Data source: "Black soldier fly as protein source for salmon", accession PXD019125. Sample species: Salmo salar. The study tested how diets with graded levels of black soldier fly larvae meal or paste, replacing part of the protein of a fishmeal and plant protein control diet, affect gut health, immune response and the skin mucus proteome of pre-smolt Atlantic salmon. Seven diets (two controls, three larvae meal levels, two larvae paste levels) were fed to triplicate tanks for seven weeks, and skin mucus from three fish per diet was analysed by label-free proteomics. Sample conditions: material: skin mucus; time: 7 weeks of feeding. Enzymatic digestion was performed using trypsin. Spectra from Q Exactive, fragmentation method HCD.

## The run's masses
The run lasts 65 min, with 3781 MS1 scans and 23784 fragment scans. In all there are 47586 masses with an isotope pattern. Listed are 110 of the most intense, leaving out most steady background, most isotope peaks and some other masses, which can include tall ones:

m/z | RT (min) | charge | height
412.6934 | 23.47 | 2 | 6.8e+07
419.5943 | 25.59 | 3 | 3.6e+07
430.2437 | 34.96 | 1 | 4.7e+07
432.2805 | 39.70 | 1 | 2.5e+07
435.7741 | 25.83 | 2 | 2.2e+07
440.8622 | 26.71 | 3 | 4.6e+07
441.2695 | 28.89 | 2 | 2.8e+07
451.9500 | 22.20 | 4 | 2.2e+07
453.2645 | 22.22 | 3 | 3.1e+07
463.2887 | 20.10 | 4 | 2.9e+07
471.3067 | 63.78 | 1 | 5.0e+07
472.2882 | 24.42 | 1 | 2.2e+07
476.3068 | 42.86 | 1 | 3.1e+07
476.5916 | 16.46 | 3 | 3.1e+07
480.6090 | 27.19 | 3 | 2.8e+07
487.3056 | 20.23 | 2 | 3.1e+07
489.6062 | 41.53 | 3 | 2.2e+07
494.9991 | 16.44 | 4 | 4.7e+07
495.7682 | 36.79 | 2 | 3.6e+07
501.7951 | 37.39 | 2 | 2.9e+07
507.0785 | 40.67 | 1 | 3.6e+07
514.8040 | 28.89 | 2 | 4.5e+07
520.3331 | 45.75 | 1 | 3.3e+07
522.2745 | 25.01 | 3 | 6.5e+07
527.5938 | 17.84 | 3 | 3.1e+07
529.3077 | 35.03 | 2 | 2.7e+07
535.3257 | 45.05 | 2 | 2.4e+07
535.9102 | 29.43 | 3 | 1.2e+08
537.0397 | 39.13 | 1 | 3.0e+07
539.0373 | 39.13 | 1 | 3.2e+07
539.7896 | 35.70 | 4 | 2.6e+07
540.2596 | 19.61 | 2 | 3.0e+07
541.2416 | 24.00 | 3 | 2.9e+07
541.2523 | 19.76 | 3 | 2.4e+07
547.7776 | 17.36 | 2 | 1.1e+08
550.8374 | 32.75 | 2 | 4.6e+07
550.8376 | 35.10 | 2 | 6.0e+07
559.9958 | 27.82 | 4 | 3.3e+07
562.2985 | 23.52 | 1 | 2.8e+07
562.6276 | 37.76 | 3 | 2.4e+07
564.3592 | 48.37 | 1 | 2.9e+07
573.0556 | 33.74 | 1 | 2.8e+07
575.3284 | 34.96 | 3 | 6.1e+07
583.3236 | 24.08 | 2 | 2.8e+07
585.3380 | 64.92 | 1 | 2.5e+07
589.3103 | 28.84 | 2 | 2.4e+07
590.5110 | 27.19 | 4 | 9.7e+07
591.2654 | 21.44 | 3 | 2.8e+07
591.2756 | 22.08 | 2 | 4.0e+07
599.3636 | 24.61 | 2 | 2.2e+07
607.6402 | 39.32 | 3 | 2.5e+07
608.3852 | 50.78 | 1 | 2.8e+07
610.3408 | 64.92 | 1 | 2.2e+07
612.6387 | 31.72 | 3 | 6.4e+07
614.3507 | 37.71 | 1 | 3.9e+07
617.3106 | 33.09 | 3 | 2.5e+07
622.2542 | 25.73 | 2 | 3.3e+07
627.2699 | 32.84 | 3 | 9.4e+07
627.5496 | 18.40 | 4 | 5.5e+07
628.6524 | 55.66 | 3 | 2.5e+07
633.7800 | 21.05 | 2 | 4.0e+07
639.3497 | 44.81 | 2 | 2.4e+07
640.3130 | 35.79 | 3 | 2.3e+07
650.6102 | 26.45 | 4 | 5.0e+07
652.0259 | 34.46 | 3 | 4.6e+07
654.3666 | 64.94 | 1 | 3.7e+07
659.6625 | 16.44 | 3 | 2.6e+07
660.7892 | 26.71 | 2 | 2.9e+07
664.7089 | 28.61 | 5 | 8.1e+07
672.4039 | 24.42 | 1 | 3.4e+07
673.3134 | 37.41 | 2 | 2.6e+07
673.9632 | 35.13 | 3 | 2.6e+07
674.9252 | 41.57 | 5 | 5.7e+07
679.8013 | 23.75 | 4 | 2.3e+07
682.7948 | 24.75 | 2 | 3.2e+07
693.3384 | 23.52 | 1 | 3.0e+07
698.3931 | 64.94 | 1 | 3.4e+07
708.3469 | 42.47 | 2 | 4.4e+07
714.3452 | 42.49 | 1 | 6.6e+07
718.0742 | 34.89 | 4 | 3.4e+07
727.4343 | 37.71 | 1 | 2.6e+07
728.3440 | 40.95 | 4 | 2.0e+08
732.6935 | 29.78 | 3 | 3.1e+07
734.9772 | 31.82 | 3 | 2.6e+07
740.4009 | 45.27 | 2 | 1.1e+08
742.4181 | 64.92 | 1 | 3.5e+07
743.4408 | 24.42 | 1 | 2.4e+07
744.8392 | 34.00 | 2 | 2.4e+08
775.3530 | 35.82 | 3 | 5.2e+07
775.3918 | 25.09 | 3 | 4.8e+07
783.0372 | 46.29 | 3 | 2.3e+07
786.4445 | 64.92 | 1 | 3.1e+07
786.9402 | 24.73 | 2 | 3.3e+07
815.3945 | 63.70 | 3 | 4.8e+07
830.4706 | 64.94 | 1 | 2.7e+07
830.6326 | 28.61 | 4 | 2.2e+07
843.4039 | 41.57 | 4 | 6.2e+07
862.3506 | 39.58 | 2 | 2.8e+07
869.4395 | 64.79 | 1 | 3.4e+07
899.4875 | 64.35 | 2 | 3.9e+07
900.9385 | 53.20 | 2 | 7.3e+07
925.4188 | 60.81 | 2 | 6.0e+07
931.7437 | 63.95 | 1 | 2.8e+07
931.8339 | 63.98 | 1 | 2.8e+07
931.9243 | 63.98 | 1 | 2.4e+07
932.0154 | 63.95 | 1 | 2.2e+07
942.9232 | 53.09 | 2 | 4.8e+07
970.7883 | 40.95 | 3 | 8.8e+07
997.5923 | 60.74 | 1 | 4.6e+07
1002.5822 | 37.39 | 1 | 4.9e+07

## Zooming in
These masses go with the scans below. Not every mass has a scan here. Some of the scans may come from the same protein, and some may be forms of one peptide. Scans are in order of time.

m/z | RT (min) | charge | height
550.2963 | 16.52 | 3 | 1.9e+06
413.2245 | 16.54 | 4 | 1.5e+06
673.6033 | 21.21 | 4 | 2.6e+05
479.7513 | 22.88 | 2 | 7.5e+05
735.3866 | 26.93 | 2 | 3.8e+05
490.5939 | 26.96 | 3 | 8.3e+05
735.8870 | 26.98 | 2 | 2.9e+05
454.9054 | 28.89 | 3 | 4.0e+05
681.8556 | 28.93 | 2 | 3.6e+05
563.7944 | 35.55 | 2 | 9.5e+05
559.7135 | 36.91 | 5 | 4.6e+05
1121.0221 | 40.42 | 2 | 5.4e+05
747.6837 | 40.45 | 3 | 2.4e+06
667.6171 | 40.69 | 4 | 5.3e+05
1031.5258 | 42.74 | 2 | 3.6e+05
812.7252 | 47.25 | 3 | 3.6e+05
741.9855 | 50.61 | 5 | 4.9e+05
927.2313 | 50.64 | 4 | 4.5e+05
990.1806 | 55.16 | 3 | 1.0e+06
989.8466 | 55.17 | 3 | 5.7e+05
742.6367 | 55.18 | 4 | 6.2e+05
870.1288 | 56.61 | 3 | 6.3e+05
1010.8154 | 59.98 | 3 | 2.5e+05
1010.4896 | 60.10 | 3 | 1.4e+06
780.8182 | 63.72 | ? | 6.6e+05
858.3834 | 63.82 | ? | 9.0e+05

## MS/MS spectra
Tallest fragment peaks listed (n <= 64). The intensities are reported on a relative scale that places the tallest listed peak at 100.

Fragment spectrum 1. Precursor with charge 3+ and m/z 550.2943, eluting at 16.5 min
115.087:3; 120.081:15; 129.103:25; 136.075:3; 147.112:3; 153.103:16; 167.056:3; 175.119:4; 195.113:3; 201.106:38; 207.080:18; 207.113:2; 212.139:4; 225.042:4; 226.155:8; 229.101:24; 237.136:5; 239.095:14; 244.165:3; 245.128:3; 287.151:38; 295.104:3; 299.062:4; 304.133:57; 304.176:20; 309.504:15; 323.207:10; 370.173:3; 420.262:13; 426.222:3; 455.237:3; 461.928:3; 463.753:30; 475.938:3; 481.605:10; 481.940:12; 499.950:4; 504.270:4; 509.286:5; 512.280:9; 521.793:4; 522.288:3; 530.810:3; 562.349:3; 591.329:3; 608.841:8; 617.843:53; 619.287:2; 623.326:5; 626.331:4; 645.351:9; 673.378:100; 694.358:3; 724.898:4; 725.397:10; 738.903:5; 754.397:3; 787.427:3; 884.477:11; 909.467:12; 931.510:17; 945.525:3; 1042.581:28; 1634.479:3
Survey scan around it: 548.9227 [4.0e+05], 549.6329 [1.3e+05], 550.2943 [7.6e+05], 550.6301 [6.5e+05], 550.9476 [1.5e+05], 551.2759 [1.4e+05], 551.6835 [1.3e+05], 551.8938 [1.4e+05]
Leading candidate: FRPSGGAPRPPPKPMG
Chance of being right: 0.90
Fragment annotation: 120.081 -> F immonium, 195.113 -> internal-PP, 201.106 -> internal-PM-CO, 207.080 -> y2, 226.155 -> internal-PK, 229.101 -> internal-PM, 287.151 -> b2-NH3, 304.133 -> y3, 304.176 -> b2, 323.207 -> internal-PPK, 370.173 -> internal-PSGGA, 420.262 -> internal-PPPK, 455.237 -> b9-NH3^2+, 463.753 -> b9^2+, 512.280 -> b10^2+, 626.331 -> y6, 673.378 -> b13^2+, 787.427 -> b15^2+, 909.467 -> b9-NH3

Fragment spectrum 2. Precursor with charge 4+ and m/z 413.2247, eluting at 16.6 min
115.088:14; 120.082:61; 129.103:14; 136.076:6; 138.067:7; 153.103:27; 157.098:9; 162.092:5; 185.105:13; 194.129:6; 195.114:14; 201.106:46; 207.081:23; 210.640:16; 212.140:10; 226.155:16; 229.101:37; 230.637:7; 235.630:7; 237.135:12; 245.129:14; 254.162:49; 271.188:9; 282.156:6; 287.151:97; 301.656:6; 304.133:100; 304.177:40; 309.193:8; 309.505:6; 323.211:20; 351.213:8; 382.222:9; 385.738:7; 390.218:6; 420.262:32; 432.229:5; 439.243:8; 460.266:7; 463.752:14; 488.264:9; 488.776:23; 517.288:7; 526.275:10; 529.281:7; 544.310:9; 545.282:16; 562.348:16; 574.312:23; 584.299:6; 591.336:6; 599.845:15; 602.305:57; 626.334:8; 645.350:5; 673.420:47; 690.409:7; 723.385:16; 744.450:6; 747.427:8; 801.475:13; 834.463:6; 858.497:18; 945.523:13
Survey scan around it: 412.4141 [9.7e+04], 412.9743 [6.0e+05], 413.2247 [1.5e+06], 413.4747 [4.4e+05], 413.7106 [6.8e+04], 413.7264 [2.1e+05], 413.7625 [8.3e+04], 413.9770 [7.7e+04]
Leading candidate: FRPSGGAPRPPPKPMG at M+1
Chance of being right: 0.99
Fragment annotation: 120.082 -> F immonium, 195.114 -> internal-PP, 201.106 -> internal-PM-CO, 207.081 -> y2, 226.155 -> internal-PK, 229.101 -> internal-PM, 235.630 -> b4-H2O^2+, 254.162 -> internal-RP, 287.151 -> b2-NH3, 301.656 -> b6^2+, 304.133 -> y3, 304.177 -> b2, 309.505 -> b9^3+, 323.211 -> internal-PPK, 351.213 -> internal-PRP, 382.222 -> internal-GAPR, 420.262 -> internal-PPPK, 432.229 -> y4, 460.266 -> a4, 463.752 -> b9^2+, 488.264 -> b4, 488.776 -> y9^2+, 517.288 -> a5, 529.281 -> y5, 545.282 -> b5, 574.312 -> a6, 584.299 -> b6-H2O, 602.305 -> b6, 626.334 -> y6, 673.420 -> internal-PRPPPK, 723.385 -> y7

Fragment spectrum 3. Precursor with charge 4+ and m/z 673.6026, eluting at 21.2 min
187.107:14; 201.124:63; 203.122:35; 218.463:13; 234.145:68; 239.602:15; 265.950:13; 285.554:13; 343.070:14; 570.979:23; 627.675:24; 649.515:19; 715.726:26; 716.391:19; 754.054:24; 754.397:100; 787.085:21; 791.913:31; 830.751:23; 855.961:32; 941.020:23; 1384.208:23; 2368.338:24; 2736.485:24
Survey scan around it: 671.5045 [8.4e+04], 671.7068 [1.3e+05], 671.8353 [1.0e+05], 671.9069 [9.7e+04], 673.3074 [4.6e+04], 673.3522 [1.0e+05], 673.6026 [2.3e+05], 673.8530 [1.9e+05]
Leading candidate: SIMVDYTGIKSQKGGRPPAQAAAESK at M+1
Chance of being right: 0.90
Fragment annotation: 201.124 -> b2, 234.145 -> y2, 570.979 -> y17^3+, 627.675 -> y19^3+, 715.726 -> y21^3+, 754.054 -> y22^3+, 787.085 -> y23^3+, 791.913 -> y16^2+, 830.751 -> y24^3+, 855.961 -> y17^2+, 941.020 -> y19^2+

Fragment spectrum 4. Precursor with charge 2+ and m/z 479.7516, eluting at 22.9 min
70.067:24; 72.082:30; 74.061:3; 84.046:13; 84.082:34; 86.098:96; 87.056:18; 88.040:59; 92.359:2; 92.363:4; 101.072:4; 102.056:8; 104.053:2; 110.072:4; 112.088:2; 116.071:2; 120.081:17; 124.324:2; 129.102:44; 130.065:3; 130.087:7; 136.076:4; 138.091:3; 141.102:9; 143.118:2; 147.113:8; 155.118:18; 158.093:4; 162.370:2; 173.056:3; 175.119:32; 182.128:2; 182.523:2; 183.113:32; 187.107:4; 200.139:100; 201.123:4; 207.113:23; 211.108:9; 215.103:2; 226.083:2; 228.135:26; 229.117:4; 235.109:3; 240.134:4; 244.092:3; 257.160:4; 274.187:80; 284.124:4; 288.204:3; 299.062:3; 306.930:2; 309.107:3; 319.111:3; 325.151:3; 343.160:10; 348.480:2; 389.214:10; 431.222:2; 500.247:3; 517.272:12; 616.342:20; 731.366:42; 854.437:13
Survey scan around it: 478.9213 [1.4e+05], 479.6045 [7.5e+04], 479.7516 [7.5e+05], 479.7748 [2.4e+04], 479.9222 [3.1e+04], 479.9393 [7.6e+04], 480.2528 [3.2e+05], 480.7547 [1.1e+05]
Leading candidate: NLDVQDVR
Chance of being right: 0.99
Fragment annotation: 72.082 -> V immonium, 84.046 -> Q-NH3 immonium, 86.098 -> L/I immonium, 87.056 -> a1, 88.040 -> D immonium, 101.072 -> Q immonium, 112.088 -> R-NH3 immonium, 158.093 -> y1-NH3, 175.119 -> y1, 187.107 -> internal-DV-CO, 200.139 -> a2, 201.123 -> internal-LD-CO, 211.108 -> b2-NH3, 215.103 -> internal-DV, 228.135 -> b2, 229.117 -> internal-LD, 244.092 -> internal-QD, 257.160 -> y2-NH3, 274.187 -> y2, 325.151 -> b3-H2O, 343.160 -> b3, 389.214 -> y3, 500.247 -> y4-NH3, 517.272 -> y4, 616.342 -> y5, 731.366 -> y6

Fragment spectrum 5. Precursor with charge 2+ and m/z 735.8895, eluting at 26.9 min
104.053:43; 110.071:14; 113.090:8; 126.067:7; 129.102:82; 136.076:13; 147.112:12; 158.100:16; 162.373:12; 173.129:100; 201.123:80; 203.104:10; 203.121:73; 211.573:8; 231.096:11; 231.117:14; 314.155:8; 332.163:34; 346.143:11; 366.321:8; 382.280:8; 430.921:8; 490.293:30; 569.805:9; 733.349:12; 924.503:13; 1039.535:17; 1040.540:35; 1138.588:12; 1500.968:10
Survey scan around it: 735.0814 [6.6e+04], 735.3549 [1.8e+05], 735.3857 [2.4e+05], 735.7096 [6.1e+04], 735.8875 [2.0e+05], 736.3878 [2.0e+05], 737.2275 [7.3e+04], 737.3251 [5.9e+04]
Leading candidate: SIMVDYTGIKSQK at M+1
Chance of being right: 0.99
Fragment annotation: 104.053 -> M immonium, 129.102 -> y1-H2O, 136.076 -> Y immonium, 147.112 -> y1, 173.129 -> a2, 201.123 -> b2, 314.155 -> b3-H2O, 332.163 -> b3, 346.143 -> internal-MVD, 490.293 -> y4, 569.805 -> y10^2+, 924.503 -> y8, 1039.535 -> y9, 1040.540 -> y9 isotope, 1138.588 -> y10

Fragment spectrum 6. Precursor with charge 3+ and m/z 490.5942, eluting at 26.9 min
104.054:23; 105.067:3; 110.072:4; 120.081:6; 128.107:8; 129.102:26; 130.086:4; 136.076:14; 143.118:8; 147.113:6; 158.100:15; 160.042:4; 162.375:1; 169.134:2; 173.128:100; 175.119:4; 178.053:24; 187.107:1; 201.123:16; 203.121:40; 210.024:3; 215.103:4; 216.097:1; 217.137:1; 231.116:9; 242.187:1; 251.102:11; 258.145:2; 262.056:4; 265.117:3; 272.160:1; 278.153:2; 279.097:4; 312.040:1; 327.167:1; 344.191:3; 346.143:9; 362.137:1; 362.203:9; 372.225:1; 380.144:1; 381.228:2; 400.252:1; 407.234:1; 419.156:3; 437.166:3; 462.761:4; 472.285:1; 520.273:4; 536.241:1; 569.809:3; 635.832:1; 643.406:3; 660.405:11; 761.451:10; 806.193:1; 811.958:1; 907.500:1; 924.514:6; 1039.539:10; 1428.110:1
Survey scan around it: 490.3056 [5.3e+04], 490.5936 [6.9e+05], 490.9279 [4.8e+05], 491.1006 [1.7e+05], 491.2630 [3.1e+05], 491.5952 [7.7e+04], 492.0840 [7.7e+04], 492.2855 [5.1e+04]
Leading candidate: SIMVDYTGIKSQK
Chance of being right: 0.99
Fragment annotation: 104.054 -> M immonium, 129.102 -> y1-H2O, 130.086 -> y1-NH3, 136.076 -> Y immonium, 147.113 -> y1, 173.128 -> a2, 187.107 -> internal-VD-CO, 201.123 -> b2, 203.121 -> internal-MV-CO, 215.103 -> internal-VD, 216.097 -> internal-SQ, 231.116 -> internal-MV, 242.187 -> internal-IK, 251.102 -> internal-DY-CO, 258.145 -> y2-NH3, 265.117 -> internal-YT, 272.160 -> internal-TGI, 279.097 -> internal-DY, 344.191 -> y3-H2O, 346.143 -> internal-MVD, 362.137 -> internal-DYT-H2O, 362.203 -> y3, 372.225 -> y7-H2O^2+, 380.144 -> internal-DYT, 381.228 -> y7^2+, 400.252 -> internal-TGIK, 437.166 -> internal-DYTG, 462.761 -> y8^2+, 472.285 -> y4-H2O, 520.273 -> y9^2+, 569.809 -> y10^2+, 660.405 -> y6, 761.451 -> y7, 924.514 -> y8, 1039.539 -> y9

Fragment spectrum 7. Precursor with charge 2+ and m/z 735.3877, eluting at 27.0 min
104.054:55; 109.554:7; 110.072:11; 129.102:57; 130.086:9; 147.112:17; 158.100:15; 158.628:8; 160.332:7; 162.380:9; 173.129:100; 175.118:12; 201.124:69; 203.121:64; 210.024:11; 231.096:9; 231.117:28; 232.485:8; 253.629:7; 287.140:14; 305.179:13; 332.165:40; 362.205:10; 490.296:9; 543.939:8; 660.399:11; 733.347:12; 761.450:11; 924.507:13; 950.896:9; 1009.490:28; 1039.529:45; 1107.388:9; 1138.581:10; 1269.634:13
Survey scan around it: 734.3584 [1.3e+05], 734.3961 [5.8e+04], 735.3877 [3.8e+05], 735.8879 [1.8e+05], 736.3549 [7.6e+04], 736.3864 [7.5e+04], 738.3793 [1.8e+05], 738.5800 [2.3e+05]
Same neutral mass as scan 6, in a different charge state and at about the same time. Recurring here: scan 6's b2, y1, y3, y6, y7, y8 and y9.
Leading candidate: SIMVDYTGIKSQK
Chance of being right: 0.99
Fragment annotation: 104.054 -> M immonium, 129.102 -> y1-H2O, 130.086 -> y1-NH3, 147.112 -> y1, 173.129 -> a2, 201.124 -> b2, 203.121 -> internal-MV-CO, 231.117 -> internal-MV, 332.165 -> b3, 362.205 -> y3, 490.296 -> y4, 660.399 -> y6, 761.450 -> y7, 924.507 -> y8, 1039.529 -> y9, 1269.634 -> y11

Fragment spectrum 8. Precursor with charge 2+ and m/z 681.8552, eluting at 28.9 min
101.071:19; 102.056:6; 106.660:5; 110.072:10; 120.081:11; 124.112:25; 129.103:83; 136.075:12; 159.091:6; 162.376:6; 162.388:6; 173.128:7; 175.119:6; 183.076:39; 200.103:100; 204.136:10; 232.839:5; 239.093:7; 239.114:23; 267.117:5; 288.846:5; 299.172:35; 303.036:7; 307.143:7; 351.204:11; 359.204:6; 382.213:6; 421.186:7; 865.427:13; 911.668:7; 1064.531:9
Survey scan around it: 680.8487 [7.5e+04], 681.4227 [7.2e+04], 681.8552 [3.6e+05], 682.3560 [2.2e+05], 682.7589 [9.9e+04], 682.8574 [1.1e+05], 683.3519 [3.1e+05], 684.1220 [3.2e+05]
Leading candidate: AQVAQAGGDTIFGK
Chance of being right: 0.90
Fragment annotation: 101.071 -> Q immonium, 120.081 -> F immonium, 129.103 -> y1-H2O, 183.076 -> b2-NH3, 200.103 -> b2, 204.136 -> y2, 299.172 -> b3, 351.204 -> y3, 865.427 -> y9, 1064.531 -> y11

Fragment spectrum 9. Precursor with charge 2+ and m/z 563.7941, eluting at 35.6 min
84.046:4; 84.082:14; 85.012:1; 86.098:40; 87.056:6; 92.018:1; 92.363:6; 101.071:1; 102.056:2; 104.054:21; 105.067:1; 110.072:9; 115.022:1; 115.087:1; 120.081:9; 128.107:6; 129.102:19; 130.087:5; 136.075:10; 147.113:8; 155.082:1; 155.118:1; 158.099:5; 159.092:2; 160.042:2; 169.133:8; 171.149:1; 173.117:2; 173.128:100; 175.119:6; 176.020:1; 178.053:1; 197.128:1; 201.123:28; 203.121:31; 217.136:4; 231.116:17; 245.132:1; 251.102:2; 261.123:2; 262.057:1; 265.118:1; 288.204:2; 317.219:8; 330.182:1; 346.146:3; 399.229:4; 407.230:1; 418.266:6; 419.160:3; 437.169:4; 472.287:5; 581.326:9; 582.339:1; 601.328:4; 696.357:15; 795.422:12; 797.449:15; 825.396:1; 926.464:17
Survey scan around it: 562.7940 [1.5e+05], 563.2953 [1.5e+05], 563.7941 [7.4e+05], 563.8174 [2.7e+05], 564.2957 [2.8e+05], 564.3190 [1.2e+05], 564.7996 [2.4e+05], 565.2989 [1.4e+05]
Relative to scan 6, the neutral mass is about 343.19 Da lighter. The peaks in common include that scan's b2 and y1. Shifted by that mass: scan 6's y6 to 317.219 (y3 here), y7 to 418.266 (y4 here), y8 to 581.326 (y5 here), y9 to 696.357 (y6 here).
Leading candidate: SIMVDYTGIK
Chance of being right: 0.99
Fragment annotation: 84.082 -> K-NH3 immonium, 86.098 -> L/I immonium, 104.054 -> M immonium, 129.102 -> y1-H2O, 130.087 -> y1-NH3, 136.075 -> Y immonium, 147.113 -> y1, 173.128 -> a2, 201.123 -> b2, 203.121 -> internal-MV-CO, 217.136 -> internal-IM-CO, 231.116 -> internal-MV, 245.132 -> internal-IM, 265.118 -> internal-YT, 317.219 -> y3, 346.146 -> internal-MVD, 418.266 -> y4, 437.169 -> internal-DYTG, 581.326 -> y5, 696.357 -> y6, 795.422 -> y7, 926.464 -> y8

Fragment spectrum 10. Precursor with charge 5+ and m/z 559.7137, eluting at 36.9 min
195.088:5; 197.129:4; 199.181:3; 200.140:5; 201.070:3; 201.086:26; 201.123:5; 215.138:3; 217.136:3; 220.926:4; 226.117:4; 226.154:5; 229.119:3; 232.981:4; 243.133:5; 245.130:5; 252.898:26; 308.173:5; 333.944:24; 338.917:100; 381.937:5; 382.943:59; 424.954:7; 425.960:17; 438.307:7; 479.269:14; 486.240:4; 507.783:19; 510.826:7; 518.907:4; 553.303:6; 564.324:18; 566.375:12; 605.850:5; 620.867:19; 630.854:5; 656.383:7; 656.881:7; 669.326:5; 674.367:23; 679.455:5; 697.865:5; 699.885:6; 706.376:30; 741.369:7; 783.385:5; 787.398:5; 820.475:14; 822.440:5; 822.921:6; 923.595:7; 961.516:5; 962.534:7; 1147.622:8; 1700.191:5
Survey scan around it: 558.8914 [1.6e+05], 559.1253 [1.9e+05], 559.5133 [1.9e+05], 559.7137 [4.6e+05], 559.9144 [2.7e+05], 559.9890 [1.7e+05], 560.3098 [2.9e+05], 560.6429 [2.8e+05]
Leading candidate: KPIVQLSKAEDSDAALLGHMMIVAKK at M+1
Chance of being right: 0.90
Fragment annotation: 226.154 -> b2, 308.173 -> internal-LGH, 438.307 -> b4, 479.269 -> y8^2+, 507.783 -> y9^2+, 564.324 -> y10^2+, 566.375 -> b5, 620.867 -> y11^2+, 656.383 -> y12^2+, 656.881 -> y12^2+ isotope, 679.455 -> b6, 697.865 -> b13-NH3^2+, 706.376 -> b13^2+, 820.475 -> y7

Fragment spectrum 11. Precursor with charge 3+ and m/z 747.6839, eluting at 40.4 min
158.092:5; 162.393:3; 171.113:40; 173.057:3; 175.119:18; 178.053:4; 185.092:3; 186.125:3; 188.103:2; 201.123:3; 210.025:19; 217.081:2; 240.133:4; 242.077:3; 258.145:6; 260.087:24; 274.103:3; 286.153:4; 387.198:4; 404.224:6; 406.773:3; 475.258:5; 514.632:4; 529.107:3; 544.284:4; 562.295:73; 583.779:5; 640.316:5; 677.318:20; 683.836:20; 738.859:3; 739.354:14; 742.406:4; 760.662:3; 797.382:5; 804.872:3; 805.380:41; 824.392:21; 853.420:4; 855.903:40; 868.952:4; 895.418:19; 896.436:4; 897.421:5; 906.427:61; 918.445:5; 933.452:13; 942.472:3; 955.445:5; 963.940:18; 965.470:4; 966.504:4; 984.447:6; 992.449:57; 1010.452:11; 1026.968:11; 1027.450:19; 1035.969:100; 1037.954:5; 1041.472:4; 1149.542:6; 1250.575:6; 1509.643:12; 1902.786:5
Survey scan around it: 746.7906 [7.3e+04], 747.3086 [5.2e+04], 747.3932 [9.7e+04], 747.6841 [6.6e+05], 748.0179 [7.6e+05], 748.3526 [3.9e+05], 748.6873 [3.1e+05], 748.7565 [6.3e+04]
Leading candidate: GLSGDTTDQSLRDAFDSATGAR
Chance of being right: 0.99
Fragment annotation: 158.092 -> y1-NH3, 171.113 -> b2, 173.057 -> internal-GD, 175.119 -> y1, 201.123 -> internal-LS, 217.081 -> internal-DT, 240.133 -> b3-H2O, 242.077 -> internal-SGD-H2O, 258.145 -> b3, 260.087 -> internal-SGD, 274.103 -> internal-GDT, 286.153 -> y3-NH3, 387.198 -> y4-NH3, 404.224 -> y4, 475.258 -> y5, 544.284 -> y6-H2O, 562.295 -> y6, 583.779 -> y11^2+, 640.316 -> y12^2+, 677.318 -> y7, 683.836 -> y13^2+, 738.859 -> y14-H2O^2+, 739.354 -> y14-NH3^2+, 805.380 -> y15^2+, 824.392 -> y8, 855.903 -> y16^2+, 895.418 -> y9, 897.421 -> y17-H2O^2+, 906.427 -> y17^2+, 963.940 -> y18^2+, 992.449 -> y19^2+, 1010.452 -> y10, 1026.968 -> y20-H2O^2+, 1027.450 -> y20-NH3^2+, 1035.969 -> y20^2+

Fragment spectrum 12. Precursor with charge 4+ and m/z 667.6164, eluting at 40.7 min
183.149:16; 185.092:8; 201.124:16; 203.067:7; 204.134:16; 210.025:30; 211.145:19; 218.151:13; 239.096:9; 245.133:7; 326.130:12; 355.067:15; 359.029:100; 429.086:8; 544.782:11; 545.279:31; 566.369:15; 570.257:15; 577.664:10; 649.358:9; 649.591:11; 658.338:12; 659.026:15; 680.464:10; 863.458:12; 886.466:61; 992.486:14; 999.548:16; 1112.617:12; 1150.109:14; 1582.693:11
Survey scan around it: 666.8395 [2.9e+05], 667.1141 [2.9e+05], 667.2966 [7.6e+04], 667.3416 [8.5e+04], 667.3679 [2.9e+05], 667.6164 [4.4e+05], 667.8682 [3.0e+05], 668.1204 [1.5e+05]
Leading candidate: KPIVQLSKAEDSDAALLGHMMIVAK at M+2
Chance of being right: 0.60
Fragment annotation: 201.124 -> y2-NH3, 211.145 -> b4-NH3^2+, 218.151 -> y2, 326.130 -> internal-GHM, 566.369 -> b5, 886.466 -> y8, 999.548 -> y9, 1112.617 -> y10

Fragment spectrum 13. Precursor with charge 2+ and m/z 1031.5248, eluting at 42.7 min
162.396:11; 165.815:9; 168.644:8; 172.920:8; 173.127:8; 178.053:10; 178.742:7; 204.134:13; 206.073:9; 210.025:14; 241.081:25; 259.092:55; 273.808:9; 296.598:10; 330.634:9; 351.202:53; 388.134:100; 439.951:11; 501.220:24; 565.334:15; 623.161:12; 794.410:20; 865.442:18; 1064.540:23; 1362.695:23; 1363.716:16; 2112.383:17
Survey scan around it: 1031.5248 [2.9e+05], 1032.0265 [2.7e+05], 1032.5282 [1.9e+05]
Against scan 8, the neutral mass is about 699.34 Da heavier. The peaks in common include that scan's y2, y3, y9 and y11.
Leading candidate: [Acetyl]-SEEIAKAQVAQAGGDTIFGK
Chance of being right: 0.99
Fragment annotation: 204.134 -> y2, 241.081 -> b2-H2O, 259.092 -> b2, 351.202 -> y3, 388.134 -> b3, 501.220 -> b4, 565.334 -> y5, 794.410 -> y8, 865.442 -> y9, 1064.540 -> y11, 1362.695 -> y14

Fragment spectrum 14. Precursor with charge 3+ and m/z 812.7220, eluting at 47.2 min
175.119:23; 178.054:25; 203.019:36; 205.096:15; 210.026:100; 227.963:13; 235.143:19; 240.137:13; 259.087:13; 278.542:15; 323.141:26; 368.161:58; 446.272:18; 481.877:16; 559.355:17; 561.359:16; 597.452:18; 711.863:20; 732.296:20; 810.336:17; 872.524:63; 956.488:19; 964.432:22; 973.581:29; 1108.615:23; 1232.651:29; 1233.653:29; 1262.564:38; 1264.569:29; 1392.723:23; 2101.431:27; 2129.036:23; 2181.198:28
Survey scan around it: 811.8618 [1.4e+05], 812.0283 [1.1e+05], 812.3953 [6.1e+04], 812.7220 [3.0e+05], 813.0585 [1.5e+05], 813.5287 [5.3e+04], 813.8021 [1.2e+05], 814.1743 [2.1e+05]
Leading candidate: FGYVEFGSAEDMQ[Deamidated]TALELNGKK at M+1
Chance of being right: 0.60
Not ruled out: FGYVEFGSAEDMQTALELNGKK at M+2 - 0.30
Either deamidation, or the instrument picked a heavier isotope.
Fragment annotation under the best match: 205.096 -> b2, 368.161 -> b3, 446.272 -> y4, 559.355 -> y5, 872.524 -> y8, 973.581 -> y9, 1233.653 -> y11

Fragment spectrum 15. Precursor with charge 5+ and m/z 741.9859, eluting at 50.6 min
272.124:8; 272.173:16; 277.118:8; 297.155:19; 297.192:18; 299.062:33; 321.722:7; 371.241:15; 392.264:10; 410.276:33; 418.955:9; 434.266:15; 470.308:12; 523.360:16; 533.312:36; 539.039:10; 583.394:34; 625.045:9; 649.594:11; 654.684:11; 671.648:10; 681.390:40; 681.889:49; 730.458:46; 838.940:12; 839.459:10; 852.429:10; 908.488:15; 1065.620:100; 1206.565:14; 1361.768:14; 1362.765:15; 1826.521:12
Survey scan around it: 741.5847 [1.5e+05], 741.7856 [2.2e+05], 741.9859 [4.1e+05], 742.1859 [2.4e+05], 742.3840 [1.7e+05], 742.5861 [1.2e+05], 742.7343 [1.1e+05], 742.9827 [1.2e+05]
Leading candidate: EIPAKILFEDDQC[Carbamidomethyl]IAFHDVTPQAPTHFLVVPR at M+2
Chance of being right: 0.90
Fragment annotation: 272.173 -> y2, 277.118 -> internal-FE, 297.155 -> internal-PQA, 297.192 -> internal-PAK, 371.241 -> y3, 410.276 -> internal-IPAK, 434.266 -> y7^2+, 470.308 -> y4, 523.360 -> internal-PAKIL, 533.312 -> y9^2+, 583.394 -> y5, 681.390 -> y12^2+, 681.889 -> y12^2+ isotope, 730.458 -> y6, 1065.620 -> y9, 1361.768 -> y12, 1362.765 -> y12 isotope

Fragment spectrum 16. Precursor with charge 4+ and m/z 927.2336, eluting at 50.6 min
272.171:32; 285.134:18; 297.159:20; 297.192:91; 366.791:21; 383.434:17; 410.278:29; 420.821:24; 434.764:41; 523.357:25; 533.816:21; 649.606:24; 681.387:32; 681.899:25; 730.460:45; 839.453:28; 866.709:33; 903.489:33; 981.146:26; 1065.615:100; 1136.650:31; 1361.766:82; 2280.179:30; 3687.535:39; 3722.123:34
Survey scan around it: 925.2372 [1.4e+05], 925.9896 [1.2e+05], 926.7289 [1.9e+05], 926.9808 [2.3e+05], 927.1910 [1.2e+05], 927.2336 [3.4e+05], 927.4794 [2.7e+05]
Leading candidate: EIPAKILFEDDQC[Carbamidomethyl]IAFHDVTPQAPTHFLVVPR at M+2
Chance of being right: 0.60
Fragment annotation: 272.171 -> y2, 297.192 -> internal-PAK, 410.278 -> internal-IPAK, 523.357 -> internal-PAKIL, 681.387 -> y12^2+, 730.460 -> y6, 1065.615 -> y9, 1136.650 -> y10, 1361.766 -> y12

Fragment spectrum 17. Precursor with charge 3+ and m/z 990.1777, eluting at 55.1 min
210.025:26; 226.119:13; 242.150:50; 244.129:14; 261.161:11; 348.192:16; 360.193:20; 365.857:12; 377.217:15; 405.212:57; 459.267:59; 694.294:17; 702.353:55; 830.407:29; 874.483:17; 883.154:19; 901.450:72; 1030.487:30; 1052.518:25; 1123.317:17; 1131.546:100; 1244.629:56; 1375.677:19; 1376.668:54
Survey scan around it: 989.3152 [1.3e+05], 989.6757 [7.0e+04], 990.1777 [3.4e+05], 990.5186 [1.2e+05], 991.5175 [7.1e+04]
Leading candidate: GIAYIAFKTEAIADKMLTEAQGADVQGR at M+1
Chance of being right: 0.90
Fragment annotation: 242.150 -> b3, 244.129 -> internal-DK, 348.192 -> internal-IAY, 360.193 -> y3, 377.217 -> a4, 405.212 -> b4, 459.267 -> y4, 702.353 -> y7, 830.407 -> y8, 901.450 -> y9, 1030.487 -> y10, 1052.518 -> y20^2+, 1131.546 -> y11, 1244.629 -> y12, 1375.677 -> y13

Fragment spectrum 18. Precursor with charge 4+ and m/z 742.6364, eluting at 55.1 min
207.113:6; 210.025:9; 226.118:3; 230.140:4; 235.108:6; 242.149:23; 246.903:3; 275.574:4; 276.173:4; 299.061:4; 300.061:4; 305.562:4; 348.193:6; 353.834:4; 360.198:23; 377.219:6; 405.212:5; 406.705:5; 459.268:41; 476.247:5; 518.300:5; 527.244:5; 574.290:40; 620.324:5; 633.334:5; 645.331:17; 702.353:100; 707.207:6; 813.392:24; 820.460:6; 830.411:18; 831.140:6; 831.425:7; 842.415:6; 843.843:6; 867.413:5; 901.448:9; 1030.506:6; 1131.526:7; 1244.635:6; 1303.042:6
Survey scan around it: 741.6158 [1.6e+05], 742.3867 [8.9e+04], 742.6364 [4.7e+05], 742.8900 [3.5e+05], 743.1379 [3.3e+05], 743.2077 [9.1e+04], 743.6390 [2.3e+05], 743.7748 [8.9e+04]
Leading candidate: GIAYIAFKTEAIADKMLTEAQGADVQGR
Chance of being right: 0.90
Fragment annotation: 207.113 -> internal-AY-CO, 230.140 -> y4^2+, 235.108 -> internal-AY, 242.149 -> b3, 276.173 -> internal-FK, 348.193 -> internal-IAY, 360.198 -> y3, 377.219 -> a4, 405.212 -> b4, 406.705 -> y8-H2O^2+, 459.268 -> y4, 518.300 -> b5, 574.290 -> y5, 645.331 -> y6, 702.353 -> y7, 813.392 -> y8-NH3, 830.411 -> y8, 901.448 -> y9, 1030.506 -> y10, 1131.526 -> y11, 1244.635 -> y12

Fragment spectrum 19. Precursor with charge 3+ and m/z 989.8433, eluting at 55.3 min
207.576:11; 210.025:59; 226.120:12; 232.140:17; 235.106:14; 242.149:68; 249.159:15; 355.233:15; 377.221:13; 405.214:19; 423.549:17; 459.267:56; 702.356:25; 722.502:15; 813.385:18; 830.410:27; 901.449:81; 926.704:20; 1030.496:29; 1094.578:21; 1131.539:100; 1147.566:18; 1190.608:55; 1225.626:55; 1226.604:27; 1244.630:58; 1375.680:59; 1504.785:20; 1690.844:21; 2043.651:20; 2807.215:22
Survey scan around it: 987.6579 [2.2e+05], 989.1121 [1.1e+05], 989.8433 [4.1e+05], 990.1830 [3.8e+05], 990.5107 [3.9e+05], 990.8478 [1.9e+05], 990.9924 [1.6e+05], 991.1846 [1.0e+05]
The same neutral mass as scan 18, in a different charge state and at about the same time. Shared peaks include that scan's b4, y4, y7, y8, y9, y10, y11 and y12.
Leading candidate: GIAYIAFKTEAIADKMLTEAQGADVQGR
Chance of being right: 0.90
Fragment annotation: 232.140 -> y2, 235.106 -> internal-AY, 242.149 -> b3, 377.221 -> a4, 405.214 -> b4, 459.267 -> y4, 702.356 -> y7, 813.385 -> y8-NH3, 830.410 -> y8, 901.449 -> y9, 1030.496 -> y10, 1094.578 -> b10, 1131.539 -> y11, 1225.626 -> y23^2+, 1226.604 -> y12-H2O, 1244.630 -> y12, 1375.680 -> y13

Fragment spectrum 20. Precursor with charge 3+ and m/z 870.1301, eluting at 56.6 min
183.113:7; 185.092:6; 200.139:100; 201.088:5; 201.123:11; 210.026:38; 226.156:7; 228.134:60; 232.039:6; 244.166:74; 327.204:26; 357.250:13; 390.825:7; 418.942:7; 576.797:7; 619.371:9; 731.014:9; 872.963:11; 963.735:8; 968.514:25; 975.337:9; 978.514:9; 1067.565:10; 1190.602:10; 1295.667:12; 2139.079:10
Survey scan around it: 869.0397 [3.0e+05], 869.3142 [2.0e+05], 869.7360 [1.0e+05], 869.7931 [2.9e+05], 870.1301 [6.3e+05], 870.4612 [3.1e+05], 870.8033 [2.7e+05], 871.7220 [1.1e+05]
Leading candidate: NIVEAAAVRDITEASVFDSYVLPK at M+1
Chance of being right: 0.90
Fragment annotation: 200.139 -> a2, 201.088 -> internal-EA, 226.156 -> y2-H2O, 228.134 -> b2, 244.166 -> y2, 327.204 -> b3, 357.250 -> y3, 619.371 -> y5, 968.514 -> y8, 1067.565 -> y9, 1190.602 -> y22^2+

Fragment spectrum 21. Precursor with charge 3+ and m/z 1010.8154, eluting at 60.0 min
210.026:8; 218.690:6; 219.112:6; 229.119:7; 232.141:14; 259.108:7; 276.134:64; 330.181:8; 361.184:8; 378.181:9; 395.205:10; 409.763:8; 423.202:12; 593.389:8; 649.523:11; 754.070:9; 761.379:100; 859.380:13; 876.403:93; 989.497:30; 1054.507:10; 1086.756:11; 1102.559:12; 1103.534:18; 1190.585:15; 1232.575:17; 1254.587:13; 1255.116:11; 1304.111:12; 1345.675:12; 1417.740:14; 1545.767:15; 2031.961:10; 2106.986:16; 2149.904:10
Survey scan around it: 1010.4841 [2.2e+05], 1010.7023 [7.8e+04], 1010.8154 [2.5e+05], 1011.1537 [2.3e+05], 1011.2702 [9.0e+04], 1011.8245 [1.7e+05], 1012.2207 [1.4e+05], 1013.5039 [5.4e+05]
Leading candidate: GFAFVEFESAEAAKEALENLN[Deamidated]GTEIEGR at M+1
Chance of being right: 0.90
Fragment annotation: 219.112 -> internal-FA, 229.119 -> internal-VE, 232.141 -> y2, 276.134 -> b3, 361.184 -> y3, 395.205 -> a4, 423.202 -> b4, 761.379 -> y7, 859.380 -> y8-NH3, 876.403 -> y8, 989.497 -> y9, 1103.534 -> y10, 1232.575 -> y11, 1254.587 -> y23^2+, 1304.111 -> y24^2+, 1345.675 -> y12

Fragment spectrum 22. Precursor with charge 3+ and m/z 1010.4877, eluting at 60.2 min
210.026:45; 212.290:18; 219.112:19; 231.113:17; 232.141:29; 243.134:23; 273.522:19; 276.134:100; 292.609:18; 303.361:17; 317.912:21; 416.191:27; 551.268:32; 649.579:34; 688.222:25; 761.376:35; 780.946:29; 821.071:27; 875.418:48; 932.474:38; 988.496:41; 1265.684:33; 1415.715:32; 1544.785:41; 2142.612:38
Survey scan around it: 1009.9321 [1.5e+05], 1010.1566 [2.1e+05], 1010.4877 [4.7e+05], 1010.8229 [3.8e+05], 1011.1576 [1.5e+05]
Leading candidate: GFAFVEFESAEAAKEALENLNGTEIEGR at M+1
Chance of being right: 0.90
Fragment annotation: 219.112 -> internal-FA, 232.141 -> y2, 243.134 -> internal-LE, 276.134 -> b3, 761.376 -> y7, 875.418 -> y8, 988.496 -> y9, 1415.715 -> y13, 1544.785 -> y14

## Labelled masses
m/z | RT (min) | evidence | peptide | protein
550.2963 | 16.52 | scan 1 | FRPSGGAPRPPPKPMG | RS26
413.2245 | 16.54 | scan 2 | FRPSGGAPRPPPKPMG at M+1 | RS26
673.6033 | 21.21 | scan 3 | SIMVDYTGIKSQKGGRPPAQAAAESK at M+1 | ncl
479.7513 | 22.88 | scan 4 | NLDVQDVR | ncl
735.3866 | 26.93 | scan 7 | SIMVDYTGIKSQK | ncl
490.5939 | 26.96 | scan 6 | SIMVDYTGIKSQK | ncl
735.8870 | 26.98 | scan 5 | SIMVDYTGIKSQK at M+1 | ncl
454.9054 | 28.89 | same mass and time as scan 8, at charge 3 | AQVAQAGGDTIFGK | HINT1
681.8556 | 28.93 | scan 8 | AQVAQAGGDTIFGK | HINT1
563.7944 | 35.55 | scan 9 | SIMVDYTGIK | ncl
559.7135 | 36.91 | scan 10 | KPIVQLSKAEDSDAALLGHMMIVAKK at M+1 | HINT1
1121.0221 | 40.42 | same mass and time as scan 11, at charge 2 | GLSGDTTDQSLRDAFDSATGAR | ncl
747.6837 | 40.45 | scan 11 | GLSGDTTDQSLRDAFDSATGAR | ncl
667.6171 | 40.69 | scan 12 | KPIVQLSKAEDSDAALLGHMMIVAK at M+2 (uncertain) | HINT1, if the peptide is right
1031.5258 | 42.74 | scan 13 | [Acetyl]-SEEIAKAQVAQAGGDTIFGK | HINT1
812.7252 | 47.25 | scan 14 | FGYVEFGSAEDMQ[Deamidated]TALELNGKK at M+1 (uncertain) | ncl
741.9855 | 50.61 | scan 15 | EIPAKILFEDDQC[Carbamidomethyl]IAFHDVTPQAPTHFLVVPR at M+2 | HINT1
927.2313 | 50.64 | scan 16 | EIPAKILFEDDQC[Carbamidomethyl]IAFHDVTPQAPTHFLVVPR at M+2 (uncertain) | HINT1, if the peptide is right
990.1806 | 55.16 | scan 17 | GIAYIAFKTEAIADKMLTEAQGADVQGR at M+1 | ncl
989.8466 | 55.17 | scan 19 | GIAYIAFKTEAIADKMLTEAQGADVQGR | ncl
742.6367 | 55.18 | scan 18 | GIAYIAFKTEAIADKMLTEAQGADVQGR | ncl
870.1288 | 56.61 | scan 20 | NIVEAAAVRDITEASVFDSYVLPK at M+1 | RS26
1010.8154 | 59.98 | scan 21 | GFAFVEFESAEAAKEALENLN[Deamidated]GTEIEGR at M+1 | ncl
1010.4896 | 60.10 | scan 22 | GFAFVEFESAEAAKEALENLNGTEIEGR at M+1 | ncl
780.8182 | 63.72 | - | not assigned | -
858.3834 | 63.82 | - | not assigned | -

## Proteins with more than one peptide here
- Scans 1, 2 and 20: 2 peptides of 40S ribosomal protein S26 (RS26, C0H7R8). These scans cover residues 115-138 and 173-188 of its 188 residues.
- Scans 3, 4, 5, 6, 7, 9, 11, 14, 17, 18, 19, 21 and 22: 8 peptides of Nucleolin (ncl, A0A1S3MQ74). These scans cover residues 259-266, 273-294, 359-412, 449-476 and 508-529 of its 656 residues.
- Scans 8, 10, 13 and 15: 4 peptides of Histidine triad nucleotide-binding protein 1 (HINT1, B5XBP3). These scans cover residues 2-21 and 26-83 of its 126 residues. Scans 12 and 16 may belong here too.